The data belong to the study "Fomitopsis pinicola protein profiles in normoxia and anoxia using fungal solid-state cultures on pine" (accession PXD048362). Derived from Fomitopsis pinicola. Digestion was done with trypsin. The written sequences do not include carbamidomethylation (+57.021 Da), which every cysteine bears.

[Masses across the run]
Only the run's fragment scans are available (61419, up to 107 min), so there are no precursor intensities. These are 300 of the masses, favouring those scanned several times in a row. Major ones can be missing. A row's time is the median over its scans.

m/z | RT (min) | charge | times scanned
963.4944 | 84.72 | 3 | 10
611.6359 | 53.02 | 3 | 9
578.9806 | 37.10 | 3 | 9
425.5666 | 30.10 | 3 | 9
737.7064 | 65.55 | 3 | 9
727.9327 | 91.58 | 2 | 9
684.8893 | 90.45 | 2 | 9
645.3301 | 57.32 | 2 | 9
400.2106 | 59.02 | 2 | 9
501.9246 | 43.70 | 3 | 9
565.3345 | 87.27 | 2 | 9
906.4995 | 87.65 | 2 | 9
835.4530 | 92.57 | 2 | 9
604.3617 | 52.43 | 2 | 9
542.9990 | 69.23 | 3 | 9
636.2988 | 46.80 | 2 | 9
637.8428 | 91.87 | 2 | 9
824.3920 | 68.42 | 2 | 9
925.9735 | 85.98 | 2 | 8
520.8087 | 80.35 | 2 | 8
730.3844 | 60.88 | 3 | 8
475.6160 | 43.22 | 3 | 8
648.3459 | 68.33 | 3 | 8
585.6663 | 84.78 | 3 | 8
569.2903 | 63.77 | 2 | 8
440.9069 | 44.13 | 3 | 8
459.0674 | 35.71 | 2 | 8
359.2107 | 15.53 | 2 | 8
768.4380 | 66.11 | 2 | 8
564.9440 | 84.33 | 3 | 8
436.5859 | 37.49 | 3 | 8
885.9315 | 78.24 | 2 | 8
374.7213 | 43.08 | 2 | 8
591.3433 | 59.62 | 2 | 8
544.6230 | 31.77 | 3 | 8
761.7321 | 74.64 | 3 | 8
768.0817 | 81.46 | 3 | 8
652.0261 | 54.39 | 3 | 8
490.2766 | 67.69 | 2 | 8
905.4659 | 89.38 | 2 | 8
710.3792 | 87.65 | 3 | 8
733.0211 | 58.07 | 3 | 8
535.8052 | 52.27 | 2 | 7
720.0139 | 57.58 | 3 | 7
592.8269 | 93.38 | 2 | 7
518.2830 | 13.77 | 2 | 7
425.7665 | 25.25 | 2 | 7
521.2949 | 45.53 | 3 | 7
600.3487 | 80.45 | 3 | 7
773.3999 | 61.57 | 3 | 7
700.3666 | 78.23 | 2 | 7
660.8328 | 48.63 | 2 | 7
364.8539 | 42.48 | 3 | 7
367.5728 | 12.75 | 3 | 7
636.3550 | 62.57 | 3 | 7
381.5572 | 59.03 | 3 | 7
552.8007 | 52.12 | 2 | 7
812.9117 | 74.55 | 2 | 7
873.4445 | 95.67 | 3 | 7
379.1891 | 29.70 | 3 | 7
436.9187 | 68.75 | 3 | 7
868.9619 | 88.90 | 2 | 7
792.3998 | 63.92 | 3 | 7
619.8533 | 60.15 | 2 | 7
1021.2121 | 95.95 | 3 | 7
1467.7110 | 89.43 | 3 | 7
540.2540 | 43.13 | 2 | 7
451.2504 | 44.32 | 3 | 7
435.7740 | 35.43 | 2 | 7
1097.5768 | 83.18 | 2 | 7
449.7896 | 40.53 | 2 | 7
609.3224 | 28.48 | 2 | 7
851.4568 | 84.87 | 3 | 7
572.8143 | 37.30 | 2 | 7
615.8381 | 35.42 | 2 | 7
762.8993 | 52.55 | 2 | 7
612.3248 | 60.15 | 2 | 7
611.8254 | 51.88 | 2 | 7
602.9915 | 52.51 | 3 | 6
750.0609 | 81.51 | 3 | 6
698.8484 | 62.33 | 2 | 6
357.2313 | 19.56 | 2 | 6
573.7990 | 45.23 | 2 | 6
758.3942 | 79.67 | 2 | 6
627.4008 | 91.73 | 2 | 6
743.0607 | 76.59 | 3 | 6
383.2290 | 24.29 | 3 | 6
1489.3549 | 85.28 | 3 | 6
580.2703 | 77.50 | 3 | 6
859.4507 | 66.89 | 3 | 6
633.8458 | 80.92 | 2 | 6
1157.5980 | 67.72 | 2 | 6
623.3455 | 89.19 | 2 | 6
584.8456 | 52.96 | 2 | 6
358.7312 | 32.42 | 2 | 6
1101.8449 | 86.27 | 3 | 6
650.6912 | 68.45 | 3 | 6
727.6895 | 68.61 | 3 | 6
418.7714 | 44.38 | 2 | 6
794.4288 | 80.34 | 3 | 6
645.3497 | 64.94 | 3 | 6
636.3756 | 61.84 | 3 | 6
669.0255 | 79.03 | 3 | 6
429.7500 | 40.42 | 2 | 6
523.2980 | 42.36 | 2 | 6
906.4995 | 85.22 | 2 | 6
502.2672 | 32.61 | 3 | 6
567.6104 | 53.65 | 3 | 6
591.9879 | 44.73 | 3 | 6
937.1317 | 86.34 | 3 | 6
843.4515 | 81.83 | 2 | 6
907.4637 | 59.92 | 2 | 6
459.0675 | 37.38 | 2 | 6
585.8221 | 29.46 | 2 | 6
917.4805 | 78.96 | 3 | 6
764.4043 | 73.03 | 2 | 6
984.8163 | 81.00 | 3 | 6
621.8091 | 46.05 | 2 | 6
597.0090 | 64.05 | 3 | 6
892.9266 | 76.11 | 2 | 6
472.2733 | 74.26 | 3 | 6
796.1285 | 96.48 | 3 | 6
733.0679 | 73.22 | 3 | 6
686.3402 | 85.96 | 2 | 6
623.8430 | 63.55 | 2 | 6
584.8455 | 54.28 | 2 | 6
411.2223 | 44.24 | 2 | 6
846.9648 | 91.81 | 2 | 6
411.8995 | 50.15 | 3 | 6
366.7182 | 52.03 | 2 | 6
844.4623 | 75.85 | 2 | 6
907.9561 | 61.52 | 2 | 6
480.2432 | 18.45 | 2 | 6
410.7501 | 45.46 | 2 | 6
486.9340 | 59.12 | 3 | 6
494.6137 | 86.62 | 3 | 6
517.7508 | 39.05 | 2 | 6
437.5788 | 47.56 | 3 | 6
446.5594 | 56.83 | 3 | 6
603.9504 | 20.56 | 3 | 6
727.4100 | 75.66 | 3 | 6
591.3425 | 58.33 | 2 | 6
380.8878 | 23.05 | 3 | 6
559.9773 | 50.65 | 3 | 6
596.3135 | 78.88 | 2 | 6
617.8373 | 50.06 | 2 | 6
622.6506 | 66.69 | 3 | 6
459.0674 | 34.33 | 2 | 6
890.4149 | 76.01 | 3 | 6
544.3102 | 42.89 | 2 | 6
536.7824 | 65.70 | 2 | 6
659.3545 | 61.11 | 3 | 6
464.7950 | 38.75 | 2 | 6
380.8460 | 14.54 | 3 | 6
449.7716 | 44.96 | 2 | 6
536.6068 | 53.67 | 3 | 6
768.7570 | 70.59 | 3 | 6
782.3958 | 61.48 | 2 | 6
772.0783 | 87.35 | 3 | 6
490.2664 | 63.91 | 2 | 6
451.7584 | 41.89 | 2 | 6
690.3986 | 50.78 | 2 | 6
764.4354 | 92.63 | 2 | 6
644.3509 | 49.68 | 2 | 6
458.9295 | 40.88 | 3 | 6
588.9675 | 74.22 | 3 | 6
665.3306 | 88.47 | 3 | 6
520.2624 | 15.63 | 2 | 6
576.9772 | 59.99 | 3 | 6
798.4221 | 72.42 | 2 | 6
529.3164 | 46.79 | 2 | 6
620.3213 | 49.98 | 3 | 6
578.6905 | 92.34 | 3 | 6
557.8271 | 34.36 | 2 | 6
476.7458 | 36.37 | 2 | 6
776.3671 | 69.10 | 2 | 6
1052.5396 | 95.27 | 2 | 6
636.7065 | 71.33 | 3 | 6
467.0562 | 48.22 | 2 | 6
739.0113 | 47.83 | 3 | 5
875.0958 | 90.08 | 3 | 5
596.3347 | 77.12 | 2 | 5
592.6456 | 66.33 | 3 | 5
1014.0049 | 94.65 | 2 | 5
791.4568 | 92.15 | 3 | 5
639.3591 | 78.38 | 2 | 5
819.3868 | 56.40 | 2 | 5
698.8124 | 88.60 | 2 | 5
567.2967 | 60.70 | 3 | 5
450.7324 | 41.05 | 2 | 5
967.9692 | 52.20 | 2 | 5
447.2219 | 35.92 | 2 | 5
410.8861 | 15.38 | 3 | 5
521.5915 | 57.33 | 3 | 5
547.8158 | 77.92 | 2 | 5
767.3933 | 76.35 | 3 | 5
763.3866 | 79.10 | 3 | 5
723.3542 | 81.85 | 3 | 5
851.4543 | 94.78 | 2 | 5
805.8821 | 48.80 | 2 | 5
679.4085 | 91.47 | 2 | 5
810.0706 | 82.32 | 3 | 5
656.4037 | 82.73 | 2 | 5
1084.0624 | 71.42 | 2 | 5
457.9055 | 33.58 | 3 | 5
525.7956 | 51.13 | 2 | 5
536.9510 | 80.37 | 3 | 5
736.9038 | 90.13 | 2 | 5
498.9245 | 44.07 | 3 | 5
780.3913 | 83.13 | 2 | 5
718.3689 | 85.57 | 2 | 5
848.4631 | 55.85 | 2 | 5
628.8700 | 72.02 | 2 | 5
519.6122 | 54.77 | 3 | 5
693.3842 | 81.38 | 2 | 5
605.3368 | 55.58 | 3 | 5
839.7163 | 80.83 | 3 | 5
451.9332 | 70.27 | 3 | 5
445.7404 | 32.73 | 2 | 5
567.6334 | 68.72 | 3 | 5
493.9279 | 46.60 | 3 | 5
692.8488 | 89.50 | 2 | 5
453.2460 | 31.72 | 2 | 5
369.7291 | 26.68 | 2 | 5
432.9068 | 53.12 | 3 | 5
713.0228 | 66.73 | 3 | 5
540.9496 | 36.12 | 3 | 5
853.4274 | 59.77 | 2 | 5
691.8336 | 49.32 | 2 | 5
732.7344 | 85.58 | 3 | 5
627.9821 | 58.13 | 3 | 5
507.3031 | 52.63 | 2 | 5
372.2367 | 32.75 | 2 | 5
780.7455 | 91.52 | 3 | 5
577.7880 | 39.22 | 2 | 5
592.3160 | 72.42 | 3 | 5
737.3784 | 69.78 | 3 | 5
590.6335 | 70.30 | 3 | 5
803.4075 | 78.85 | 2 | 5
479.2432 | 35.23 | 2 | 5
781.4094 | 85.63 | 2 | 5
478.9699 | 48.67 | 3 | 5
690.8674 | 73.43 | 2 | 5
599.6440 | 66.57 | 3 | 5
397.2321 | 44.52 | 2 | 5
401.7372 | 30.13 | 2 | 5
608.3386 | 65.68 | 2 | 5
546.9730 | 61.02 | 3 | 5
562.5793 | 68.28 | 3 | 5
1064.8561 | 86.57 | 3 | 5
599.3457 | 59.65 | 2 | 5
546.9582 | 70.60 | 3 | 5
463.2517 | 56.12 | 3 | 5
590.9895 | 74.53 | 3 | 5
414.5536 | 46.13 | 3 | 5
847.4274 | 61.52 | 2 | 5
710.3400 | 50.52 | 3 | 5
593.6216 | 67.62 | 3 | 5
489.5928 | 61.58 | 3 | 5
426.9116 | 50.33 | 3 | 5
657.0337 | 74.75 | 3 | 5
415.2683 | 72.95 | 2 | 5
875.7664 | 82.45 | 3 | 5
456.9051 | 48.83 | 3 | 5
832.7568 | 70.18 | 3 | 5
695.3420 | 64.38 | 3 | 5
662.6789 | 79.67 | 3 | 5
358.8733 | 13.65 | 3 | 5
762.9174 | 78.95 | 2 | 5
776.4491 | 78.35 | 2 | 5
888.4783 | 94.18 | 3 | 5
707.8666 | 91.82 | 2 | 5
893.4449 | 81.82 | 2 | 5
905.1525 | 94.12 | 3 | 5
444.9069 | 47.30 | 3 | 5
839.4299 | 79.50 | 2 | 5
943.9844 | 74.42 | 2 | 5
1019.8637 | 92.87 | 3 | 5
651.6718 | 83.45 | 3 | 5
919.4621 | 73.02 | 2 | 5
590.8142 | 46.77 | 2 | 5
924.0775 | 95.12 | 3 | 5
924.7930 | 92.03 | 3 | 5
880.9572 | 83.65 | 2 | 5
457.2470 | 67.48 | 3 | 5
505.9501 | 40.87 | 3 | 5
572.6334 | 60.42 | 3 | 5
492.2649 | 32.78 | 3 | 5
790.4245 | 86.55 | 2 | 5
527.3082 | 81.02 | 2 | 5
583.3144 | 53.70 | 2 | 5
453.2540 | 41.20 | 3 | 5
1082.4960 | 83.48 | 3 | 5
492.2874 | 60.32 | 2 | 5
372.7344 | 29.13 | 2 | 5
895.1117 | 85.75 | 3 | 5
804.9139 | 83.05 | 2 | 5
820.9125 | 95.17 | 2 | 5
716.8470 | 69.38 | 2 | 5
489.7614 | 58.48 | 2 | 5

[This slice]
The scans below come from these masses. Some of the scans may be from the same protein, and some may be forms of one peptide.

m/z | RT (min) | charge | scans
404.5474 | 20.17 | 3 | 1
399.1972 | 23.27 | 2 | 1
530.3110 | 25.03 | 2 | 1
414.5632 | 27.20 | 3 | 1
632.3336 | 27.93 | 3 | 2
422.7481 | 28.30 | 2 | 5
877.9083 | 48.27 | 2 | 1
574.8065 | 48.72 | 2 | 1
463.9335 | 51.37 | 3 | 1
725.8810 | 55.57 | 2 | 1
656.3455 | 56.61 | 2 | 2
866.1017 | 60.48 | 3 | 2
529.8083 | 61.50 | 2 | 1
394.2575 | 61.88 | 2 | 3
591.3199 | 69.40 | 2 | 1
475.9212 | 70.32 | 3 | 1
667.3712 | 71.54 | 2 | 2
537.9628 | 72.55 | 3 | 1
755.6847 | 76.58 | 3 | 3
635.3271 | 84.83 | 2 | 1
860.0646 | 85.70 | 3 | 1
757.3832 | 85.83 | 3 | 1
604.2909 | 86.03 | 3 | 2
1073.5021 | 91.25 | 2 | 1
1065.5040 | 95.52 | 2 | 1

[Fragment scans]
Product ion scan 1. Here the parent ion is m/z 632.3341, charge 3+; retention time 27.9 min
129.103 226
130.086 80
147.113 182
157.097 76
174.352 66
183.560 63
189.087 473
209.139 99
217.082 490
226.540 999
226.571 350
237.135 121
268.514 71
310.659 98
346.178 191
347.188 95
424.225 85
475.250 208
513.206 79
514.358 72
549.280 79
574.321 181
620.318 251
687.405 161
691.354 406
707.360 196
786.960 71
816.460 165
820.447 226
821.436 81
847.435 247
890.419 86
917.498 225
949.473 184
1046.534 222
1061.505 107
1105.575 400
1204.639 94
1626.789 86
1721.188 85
Best match: HVSPAGAAVGVELSDTEKK
ID confidence: 98%
Marked peaks: 129.10 = y1-H2O | 130.09 = y1-NH3 | 147.11 = y1 | 157.10 = internal VG | 209.14 = a2 | 237.14 = b2 | 310.66 = b7 2+ | 346.18 = b8 2+ | 424.23 = b10 2+ | 475.25 = y8 2+ | 549.28 = b6 | 620.32 = b7 | 691.35 = b8 | 707.36 = y6 | 820.45 = y7 | 821.44 = y17-NH3 2+ | 847.44 = b10 | 949.47 = y8 | 1105.58 = y10 | 1204.64 = y11
Probably co-isolated: SEETELVQAEK, charge 2, m/z 631.81; its peaks: 217.08 = b2 | 574.32 = y5 | 687.41 = y6 | 917.50 = y8 | 1046.53 = y9

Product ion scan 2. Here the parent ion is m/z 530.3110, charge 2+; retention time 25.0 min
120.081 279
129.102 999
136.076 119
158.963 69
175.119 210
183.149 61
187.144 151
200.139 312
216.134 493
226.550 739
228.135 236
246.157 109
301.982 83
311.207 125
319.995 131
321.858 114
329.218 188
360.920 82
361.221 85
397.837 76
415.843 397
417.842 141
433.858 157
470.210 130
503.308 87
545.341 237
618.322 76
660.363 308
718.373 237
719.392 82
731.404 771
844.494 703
Best match: SKIADALVSR
ID confidence: 95%
Marked peaks: 175.12 = y1 | 216.13 = b2 | 311.21 = b3-H2O | 329.22 = b3 | 361.22 = y3 | 545.34 = y5 | 660.36 = y6 | 731.40 = y7 | 844.49 = y8

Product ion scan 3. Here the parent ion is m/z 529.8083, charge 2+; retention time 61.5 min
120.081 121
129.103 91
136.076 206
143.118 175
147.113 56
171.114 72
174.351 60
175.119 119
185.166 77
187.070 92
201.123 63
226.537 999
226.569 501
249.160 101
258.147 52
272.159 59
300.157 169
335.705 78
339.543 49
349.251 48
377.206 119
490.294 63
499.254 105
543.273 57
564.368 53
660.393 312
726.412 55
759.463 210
Best match: ADIVGIITEK
ID confidence: 99%
Marked peaks: 129.10 = y1-H2O | 147.11 = y1 | 187.07 = b2 | 258.15 = y2-H2O | 272.16 = a3 | 300.16 = b3 | 377.21 = y3 | 490.29 = y4 | 660.39 = y6 | 759.46 = y7

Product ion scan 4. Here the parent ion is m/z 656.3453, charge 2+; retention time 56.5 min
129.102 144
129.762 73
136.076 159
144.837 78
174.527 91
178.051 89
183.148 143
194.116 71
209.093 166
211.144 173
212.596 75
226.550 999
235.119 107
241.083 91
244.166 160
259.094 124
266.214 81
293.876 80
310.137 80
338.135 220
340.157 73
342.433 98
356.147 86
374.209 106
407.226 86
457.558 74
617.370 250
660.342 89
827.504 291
Best match: EPEEPLPIYPK
ID confidence: 99%
Marked peaks: 129.10 = y1-H2O | 136.08 = Y immonium | 209.09 = b2-H2O | 244.17 = y2 | 338.14 = b3-H2O | 356.15 = b3 | 374.21 = internal PIY | 407.23 = y3 | 617.37 = y5 | 827.50 = y7

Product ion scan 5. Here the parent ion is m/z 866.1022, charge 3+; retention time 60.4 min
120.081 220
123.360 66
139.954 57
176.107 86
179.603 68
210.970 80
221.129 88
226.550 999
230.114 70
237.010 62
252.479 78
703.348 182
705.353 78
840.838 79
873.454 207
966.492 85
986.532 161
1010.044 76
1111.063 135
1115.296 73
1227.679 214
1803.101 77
Best match: FTQSNSVAYAYHGAIIGIGAGQQSR
ID confidence: 90%
Marked peaks: 120.08 = F immonium | 221.13 = a2 | 703.35 = y7 | 873.45 = y9 | 966.49 = y19 2+ | 986.53 = y10 | 1227.68 = y13

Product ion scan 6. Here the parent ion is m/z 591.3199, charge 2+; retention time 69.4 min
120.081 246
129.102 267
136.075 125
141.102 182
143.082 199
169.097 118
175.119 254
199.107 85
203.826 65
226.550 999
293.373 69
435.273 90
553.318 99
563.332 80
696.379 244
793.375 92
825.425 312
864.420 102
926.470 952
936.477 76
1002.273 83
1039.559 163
Best match: AAITENFIFR
ID confidence: 99%
Marked peaks: 120.08 = F immonium | 143.08 = b2 | 175.12 = y1 | 435.27 = y3 | 696.38 = y5 | 825.43 = y6 | 926.47 = y7 | 1039.56 = y8

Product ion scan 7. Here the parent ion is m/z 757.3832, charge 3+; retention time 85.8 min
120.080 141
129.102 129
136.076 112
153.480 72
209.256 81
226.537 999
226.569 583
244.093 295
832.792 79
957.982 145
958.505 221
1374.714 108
Best match: DAGIPIDDVSDITKAPEMLGGR
ID confidence: 60%
Lower-ranked matches: anything else (confidence 40%)
Marked peaks: 244.09 = b3 | 958.51 = y9 | 1374.71 = y13

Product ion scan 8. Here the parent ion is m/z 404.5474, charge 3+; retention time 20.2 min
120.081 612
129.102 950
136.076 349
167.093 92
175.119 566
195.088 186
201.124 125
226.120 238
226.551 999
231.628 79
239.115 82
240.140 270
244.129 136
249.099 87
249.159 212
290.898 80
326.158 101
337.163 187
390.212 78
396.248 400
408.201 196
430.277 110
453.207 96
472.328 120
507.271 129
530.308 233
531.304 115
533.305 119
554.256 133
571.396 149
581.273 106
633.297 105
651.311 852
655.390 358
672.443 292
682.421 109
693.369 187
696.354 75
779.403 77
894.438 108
Best match: QSFGHPQALAR
ID confidence: 90%
Marked peaks: 120.08 = F immonium | 175.12 = y1 | 430.28 = y4 | 655.39 = y6

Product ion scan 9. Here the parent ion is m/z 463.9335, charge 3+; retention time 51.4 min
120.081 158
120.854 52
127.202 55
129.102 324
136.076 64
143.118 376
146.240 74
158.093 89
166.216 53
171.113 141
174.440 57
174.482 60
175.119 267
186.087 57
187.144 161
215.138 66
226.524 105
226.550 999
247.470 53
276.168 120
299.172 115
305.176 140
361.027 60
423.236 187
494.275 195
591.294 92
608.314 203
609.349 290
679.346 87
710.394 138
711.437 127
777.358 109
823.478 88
Best match: LKVAALDANAFTR
ID confidence: 98%
Marked peaks: 120.08 = F immonium | 158.09 = y1-NH3 | 175.12 = y1 | 276.17 = y2 | 423.24 = y3 | 494.28 = y4 | 591.29 = y5-NH3 | 608.31 = y5 | 679.35 = y6 | 711.44 = b7 | 777.36 = y7-NH3

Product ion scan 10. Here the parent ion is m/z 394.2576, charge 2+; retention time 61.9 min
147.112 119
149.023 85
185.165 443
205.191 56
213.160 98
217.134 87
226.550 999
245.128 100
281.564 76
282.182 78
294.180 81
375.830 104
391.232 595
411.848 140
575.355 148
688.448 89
Best match: VLALPFK
ID confidence: 99%
Marked peaks: 147.11 = y1 | 185.17 = a2 | 213.16 = b2 | 217.13 = internal PF-CO | 245.13 = internal PF | 282.18 = internal ALP | 294.18 = y2 | 391.23 = y3 | 575.36 = y5

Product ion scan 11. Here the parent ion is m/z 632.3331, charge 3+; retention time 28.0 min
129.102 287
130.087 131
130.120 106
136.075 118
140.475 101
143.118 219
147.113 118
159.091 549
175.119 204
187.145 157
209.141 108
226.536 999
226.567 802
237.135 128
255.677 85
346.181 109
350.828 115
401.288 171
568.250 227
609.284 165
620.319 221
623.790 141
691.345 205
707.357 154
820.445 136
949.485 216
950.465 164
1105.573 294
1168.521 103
The same precursor as scan 1 and at about the same time. Shared peaks include that scan's b7, b8, b8 2+, y1, y6, y7, y8 and y10.
Best match: HVSPAGAAVGVELSDTEKK
ID confidence: 90%
Marked peaks: 129.10 = y1-H2O | 130.09 = y1-NH3 | 147.11 = y1 | 209.14 = a2 | 237.14 = b2 | 346.18 = b8 2+ | 620.32 = b7 | 691.35 = b8 | 707.36 = y6 | 820.45 = y7 | 949.49 = y8 | 1105.57 = y10

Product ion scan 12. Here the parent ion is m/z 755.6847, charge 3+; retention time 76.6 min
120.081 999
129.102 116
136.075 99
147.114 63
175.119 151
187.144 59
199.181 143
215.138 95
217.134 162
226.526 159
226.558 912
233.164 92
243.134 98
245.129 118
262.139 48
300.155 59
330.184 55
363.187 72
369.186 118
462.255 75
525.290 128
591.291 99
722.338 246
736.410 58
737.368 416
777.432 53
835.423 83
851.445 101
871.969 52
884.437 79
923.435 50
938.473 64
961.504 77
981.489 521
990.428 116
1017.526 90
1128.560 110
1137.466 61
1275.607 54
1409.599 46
Best match: LEGVACSSDAFFPFPDNVHR
ID confidence: 90%
Marked peaks: 120.08 = F immonium | 175.12 = y1 | 215.14 = a2 | 217.13 = internal FP-CO | 243.13 = b2 | 245.13 = internal FP | 300.16 = b3 | 369.19 = y6 2+ | 525.29 = y4 | 722.34 = y12-H2O 2+ | 737.37 = y6 | 884.44 = y7 | 981.49 = y8 | 990.43 = b10 | 1128.56 = y9
Probably co-isolated: ILQHMIDSQSEFIMEVTDK, charge 3, m/z 755.37; its peaks: 147.11 = y1 | 262.14 = y2 | 363.19 = y3 | 462.26 = y4 | 835.42 = y7 | 851.45 = b7 | 938.47 = b8

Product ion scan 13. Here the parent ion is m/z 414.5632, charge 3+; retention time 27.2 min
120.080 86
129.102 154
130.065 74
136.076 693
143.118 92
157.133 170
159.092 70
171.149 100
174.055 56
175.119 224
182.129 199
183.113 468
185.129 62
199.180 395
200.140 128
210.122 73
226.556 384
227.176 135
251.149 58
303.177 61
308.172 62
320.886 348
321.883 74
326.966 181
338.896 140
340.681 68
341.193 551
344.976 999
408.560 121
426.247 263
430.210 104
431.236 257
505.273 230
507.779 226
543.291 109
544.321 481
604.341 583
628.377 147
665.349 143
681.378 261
Best match: QVYGIHLQQR
ID confidence: 99%
Marked peaks: 136.08 = Y immonium | 175.12 = y1 | 200.14 = a2 | 210.12 = b2-H2O | 251.15 = internal IH | 303.18 = y2 | 308.17 = internal GIH | 340.68 = b6-H2O 2+ | 341.19 = y5 2+ | 408.56 = p-H2O 3+ | 426.25 = y7 2+ | 430.21 = b4-H2O | 431.24 = y3 | 507.78 = y8 2+ | 543.29 = b5-H2O | 544.32 = y4 | 681.38 = y5

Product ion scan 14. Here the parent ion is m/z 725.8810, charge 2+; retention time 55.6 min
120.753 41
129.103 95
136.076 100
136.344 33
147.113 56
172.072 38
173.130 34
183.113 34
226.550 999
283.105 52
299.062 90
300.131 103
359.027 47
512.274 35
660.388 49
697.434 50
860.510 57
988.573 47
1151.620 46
Best match: NGQYQSLDLTIAK
ID confidence: 99%
Marked peaks: 129.10 = y1-H2O | 136.08 = Y immonium | 147.11 = y1 | 172.07 = b2 | 283.11 = b3-NH3 | 300.13 = b3 | 660.39 = y6 | 860.51 = y8 | 988.57 = y9 | 1151.62 = y10

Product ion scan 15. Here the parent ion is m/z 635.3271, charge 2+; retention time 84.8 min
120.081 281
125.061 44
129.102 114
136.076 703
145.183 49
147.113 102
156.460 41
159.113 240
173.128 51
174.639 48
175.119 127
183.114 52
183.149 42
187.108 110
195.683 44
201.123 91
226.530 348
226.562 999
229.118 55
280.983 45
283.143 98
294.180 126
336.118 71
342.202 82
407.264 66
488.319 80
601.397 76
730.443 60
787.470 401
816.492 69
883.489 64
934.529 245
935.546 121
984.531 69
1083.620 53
Best match: GDYFGELSLLR
ID confidence: 99%
Marked peaks: 120.08 = F immonium | 136.08 = Y immonium | 175.12 = y1 | 336.12 = b3 | 488.32 = y4 | 601.40 = y5 | 730.44 = y6 | 787.47 = y7 | 934.53 = y8

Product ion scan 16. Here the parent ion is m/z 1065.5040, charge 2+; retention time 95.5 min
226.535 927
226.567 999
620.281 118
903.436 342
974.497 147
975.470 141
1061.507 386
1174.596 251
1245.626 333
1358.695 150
Best match: MSSFGDFIALSAPCDLATAR
ID confidence: 90%
Marked peaks: 903.44 = y8 | 1061.51 = y10 | 1174.60 = y11 | 1245.63 = y12

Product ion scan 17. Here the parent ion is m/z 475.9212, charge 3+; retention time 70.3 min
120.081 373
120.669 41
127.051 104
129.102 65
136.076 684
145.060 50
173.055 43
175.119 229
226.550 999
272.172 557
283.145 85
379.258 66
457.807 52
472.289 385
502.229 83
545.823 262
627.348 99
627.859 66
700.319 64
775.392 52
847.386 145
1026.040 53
Best match: GDYFGELSLLRR
ID confidence: 90%
Marked peaks: 120.08 = F immonium | 136.08 = Y immonium | 145.06 = a2 | 173.06 = b2 | 175.12 = y1 | 379.26 = y6 2+ | 472.29 = y8 2+ | 545.82 = y9 2+ | 627.35 = y10 2+

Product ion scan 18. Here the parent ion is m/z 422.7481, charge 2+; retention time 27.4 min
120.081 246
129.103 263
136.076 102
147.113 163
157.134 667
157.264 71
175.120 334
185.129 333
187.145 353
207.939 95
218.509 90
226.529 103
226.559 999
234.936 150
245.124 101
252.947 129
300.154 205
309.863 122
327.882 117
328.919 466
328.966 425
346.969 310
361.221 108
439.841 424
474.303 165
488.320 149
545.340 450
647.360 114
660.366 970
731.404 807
Relative to scan 2, the neutral mass is about 215.13 Da lighter. Recurring here: scan 2's y1, y3, y5, y6 and y7.
Best match: IADALVSR
ID confidence: 99%
Marked peaks: 157.13 = a2 | 175.12 = y1 | 185.13 = b2 | 245.12 = y2-NH3 | 300.15 = b3 | 361.22 = y3 | 474.30 = y4 | 545.34 = y5 | 660.37 = y6 | 731.40 = y7

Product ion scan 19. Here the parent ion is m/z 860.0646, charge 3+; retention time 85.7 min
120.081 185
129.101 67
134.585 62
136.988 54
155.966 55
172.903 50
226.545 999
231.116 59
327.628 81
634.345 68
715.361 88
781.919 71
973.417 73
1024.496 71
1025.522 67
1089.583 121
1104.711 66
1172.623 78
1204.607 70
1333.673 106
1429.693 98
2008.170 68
Best match: QGDMGDTFFFVEDGEAVVTKTER
ID confidence: 60%
Lower-ranked matches: anything else (confidence 40%)
Marked peaks: 120.08 = F immonium | 634.35 = y5 | 1089.58 = y10 | 1204.61 = y11 | 1333.67 = y12

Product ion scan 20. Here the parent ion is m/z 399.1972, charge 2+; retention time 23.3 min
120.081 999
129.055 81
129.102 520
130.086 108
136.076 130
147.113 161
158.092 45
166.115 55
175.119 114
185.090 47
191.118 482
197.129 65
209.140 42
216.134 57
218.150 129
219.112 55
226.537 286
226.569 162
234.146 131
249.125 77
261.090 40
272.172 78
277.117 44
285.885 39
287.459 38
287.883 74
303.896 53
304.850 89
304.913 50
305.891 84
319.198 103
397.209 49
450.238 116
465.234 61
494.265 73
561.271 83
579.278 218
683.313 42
Best match: AFEMTAK
ID confidence: 99%
Marked peaks: 120.08 = F immonium | 129.10 = y1-H2O | 130.09 = y1-NH3 | 147.11 = y1 | 191.12 = a2 | 218.15 = y2 | 219.11 = b2 | 249.13 = internal FE-CO | 261.09 = internal EM | 277.12 = internal FE | 319.20 = y3 | 450.24 = y4 | 561.27 = y5-H2O | 579.28 = y5

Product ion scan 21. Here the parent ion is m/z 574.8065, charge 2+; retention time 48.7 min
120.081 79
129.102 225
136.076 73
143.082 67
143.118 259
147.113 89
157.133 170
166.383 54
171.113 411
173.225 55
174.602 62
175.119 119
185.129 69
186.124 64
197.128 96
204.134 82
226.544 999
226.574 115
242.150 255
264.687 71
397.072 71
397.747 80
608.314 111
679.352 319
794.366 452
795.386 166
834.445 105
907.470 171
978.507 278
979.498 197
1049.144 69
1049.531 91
Relative to scan 9, this peptide measures about 241.18 Da lighter. The peaks in common include scan 9's y1, y5 and y6.
Best match: VAALDANAFTR
ID confidence: 99%
Marked peaks: 120.08 = F immonium | 143.08 = internal AA | 143.12 = a2 | 157.13 = internal AL-CO | 171.11 = b2 | 175.12 = y1 | 185.13 = internal AL | 242.15 = b3 | 608.31 = y5 | 679.35 = y6 | 907.47 = y8 | 978.51 = y9 | 1049.53 = y10

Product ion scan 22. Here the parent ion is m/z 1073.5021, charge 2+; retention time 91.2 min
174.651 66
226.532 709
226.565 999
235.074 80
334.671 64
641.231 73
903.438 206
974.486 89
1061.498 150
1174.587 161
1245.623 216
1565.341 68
Compared with scan 16, the neutral mass is about 16.00 Da heavier. Recurring here: that scan's y8, y10, y11 and y12.
Best match: M[Oxidation]SSFGDFIALSAPCDLATAR
ID confidence: 90%
Marked peaks: 235.07 = b2 | 641.23 = b6 | 903.44 = y8 | 974.49 = y9 | 1061.50 = y10 | 1174.59 = y11 | 1245.62 = y12

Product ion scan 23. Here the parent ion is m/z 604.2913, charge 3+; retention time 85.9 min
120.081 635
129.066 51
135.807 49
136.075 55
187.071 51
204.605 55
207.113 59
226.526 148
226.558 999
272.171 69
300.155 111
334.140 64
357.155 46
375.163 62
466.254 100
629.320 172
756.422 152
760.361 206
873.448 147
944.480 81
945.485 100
Best match: EGSFFGELALMYGHPR
ID confidence: 90%
Marked peaks: 120.08 = F immonium | 136.08 = Y immonium | 187.07 = b2 | 272.17 = y2 | 300.16 = internal GEL | 334.14 = internal FGE | 466.25 = y4 | 629.32 = y5 | 760.36 = y6 | 873.45 = y7 | 944.48 = y8

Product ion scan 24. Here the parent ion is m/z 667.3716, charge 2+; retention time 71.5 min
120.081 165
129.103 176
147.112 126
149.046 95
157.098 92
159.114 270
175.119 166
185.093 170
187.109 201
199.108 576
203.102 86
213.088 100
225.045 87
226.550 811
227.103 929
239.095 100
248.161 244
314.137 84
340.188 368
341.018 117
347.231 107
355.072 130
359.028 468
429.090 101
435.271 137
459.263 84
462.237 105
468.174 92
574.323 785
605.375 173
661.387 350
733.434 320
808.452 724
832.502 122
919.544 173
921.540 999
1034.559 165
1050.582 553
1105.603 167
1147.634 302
Best match: VSPELFSNLVTK
ID confidence: 99%
Marked peaks: 120.08 = F immonium | 129.10 = y1-H2O | 147.11 = y1 | 157.10 = internal SP-CO | 159.11 = a2 | 185.09 = internal SP | 187.11 = b2 | 199.11 = internal PE-CO | 227.10 = internal PE | 248.16 = y2 | 340.19 = internal PEL | 347.23 = y3 | 462.24 = internal LFSN | 574.32 = y10 2+ | 661.39 = y6 | 808.45 = y7 | 921.54 = y8 | 1050.58 = y9 | 1147.63 = y10

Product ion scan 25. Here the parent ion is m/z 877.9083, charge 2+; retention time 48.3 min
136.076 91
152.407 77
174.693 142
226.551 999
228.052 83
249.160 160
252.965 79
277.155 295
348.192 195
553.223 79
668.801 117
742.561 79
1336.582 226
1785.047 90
Best match: YLAAPSGSVMDEQCVK
ID confidence: 60%
Lower-ranked matches: anything else (confidence 40%)
Marked peaks: 136.08 = Y immonium | 249.16 = a2 | 277.16 = b2 | 348.19 = b3 | 668.80 = y12 2+ | 1336.58 = y12

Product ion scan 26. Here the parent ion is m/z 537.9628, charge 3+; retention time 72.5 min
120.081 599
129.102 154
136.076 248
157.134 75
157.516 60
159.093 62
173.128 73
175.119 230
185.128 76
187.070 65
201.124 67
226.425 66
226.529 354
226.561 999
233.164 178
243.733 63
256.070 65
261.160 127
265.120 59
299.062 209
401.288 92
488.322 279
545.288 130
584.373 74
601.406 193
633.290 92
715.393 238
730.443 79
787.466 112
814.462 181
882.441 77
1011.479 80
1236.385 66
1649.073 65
Relative to scan 15, this peptide measures about 342.23 Da heavier. Shared peaks include that scan's y1, y4, y5, y6 and y7.
Best match: LTKGDYFGELSLLR
ID confidence: 90%
Marked peaks: 120.08 = F immonium | 136.08 = Y immonium | 175.12 = y1 | 401.29 = y3 | 488.32 = y4 | 584.37 = y5-NH3 | 601.41 = y5 | 730.44 = y6 | 787.47 = y7 | 882.44 = b8 | 1011.48 = b9

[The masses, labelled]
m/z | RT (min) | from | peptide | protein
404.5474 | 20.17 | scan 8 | QSFGHPQALAR | CoA-transferase family III (S8F4B2)
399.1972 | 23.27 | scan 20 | AFEMTAK | MGS-like domain-containing protein (S8ECN6)
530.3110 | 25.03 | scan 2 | SKIADALVSR | cAMP-dependent protein kinase regulatory subunit (S8FX12)
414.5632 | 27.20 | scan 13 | QVYGIHLQQR | MGS-like domain-containing protein (S8ECN6)
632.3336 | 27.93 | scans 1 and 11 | HVSPAGAAVGVELSDTEKK | MGS-like domain-containing protein (S8ECN6)
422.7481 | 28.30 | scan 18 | IADALVSR | cAMP-dependent protein kinase regulatory subunit (S8FX12)
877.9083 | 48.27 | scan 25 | YLAAPSGSVMDEQCVK (uncertain) | MGS-like domain-containing protein (S8ECN6), if the peptide is right
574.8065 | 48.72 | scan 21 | VAALDANAFTR | cAMP-dependent protein kinase regulatory subunit (S8FX12)
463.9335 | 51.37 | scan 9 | LKVAALDANAFTR | cAMP-dependent protein kinase regulatory subunit (S8FX12)
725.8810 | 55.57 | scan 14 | NGQYQSLDLTIAK | CBS domain-containing protein (S8G1U0)
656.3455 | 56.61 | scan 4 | EPEEPLPIYPK | cAMP-dependent protein kinase regulatory subunit (S8FX12)
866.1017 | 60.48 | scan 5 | FTQSNSVAYAYHGAIIGIGAGQQSR | MGS-like domain-containing protein (S8ECN6)
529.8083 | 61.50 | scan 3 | ADIVGIITEK | CoA-transferase family III (S8F4B2)
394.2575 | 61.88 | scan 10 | VLALPFK | MGS-like domain-containing protein (S8ECN6)
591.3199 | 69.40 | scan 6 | AAITENFIFR | cAMP-dependent protein kinase regulatory subunit (S8FX12)
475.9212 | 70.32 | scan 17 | GDYFGELSLLRR | cAMP-dependent protein kinase regulatory subunit (S8FX12)
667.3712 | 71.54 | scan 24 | VSPELFSNLVTK | MGS-like domain-containing protein (S8ECN6)
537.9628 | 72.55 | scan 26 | LTKGDYFGELSLLR | cAMP-dependent protein kinase regulatory subunit (S8FX12)
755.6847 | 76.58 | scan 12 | LEGVACSSDAFFPFPDNVHR | MGS-like domain-containing protein (S8ECN6)
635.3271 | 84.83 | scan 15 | GDYFGELSLLR | cAMP-dependent protein kinase regulatory subunit (S8FX12)
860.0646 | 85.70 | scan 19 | QGDMGDTFFFVEDGEAVVTKTER (uncertain) | cAMP-dependent protein kinase regulatory subunit (S8FX12), if the peptide is right
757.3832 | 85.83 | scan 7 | DAGIPIDDVSDITKAPEMLGGR (uncertain) | MGS-like domain-containing protein (S8ECN6), if the peptide is right
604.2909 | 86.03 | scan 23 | EGSFFGELALMYGHPR | cAMP-dependent protein kinase regulatory subunit (S8FX12)
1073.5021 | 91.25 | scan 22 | M[Oxidation]SSFGDFIALSAPCDLATAR | MGS-like domain-containing protein (S8ECN6)
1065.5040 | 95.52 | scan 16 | MSSFGDFIALSAPCDLATAR | MGS-like domain-containing protein (S8ECN6)

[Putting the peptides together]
- Scans 1, 5, 10, 11, 12, 13, 16, 20, 22 and 24: 8 peptides of MGS-like domain-containing protein (FOMPIDRAFT_1060110, S8ECN6, Fomitopsis schrenkii). These scans cover residues 176-182, 275-293, 320-339, 388-397, 403-414, 435-459, 481-487 and 541-560 of its 602 residues. Scans 7 and 25 may belong here too.
- Scans 2, 4, 6, 9, 15, 17, 18, 21, 23 and 26: 10 peptides of cAMP-dependent protein kinase regulatory subunit (FOMPIDRAFT_1015072, S8FX12, Fomitopsis schrenkii). These scans cover residues 195-205, 215-224, 310-325, 379-388, 435-449 and 469-481 of its 986 residues. Scan 19 may belong here too.
- Scans 3 and 8: 2 peptides of CoA-transferase family III (FOMPIDRAFT_1038142, S8F4B2, Fomitopsis schrenkii). These scans cover residues 298-307 and 335-345 of its 409 residues.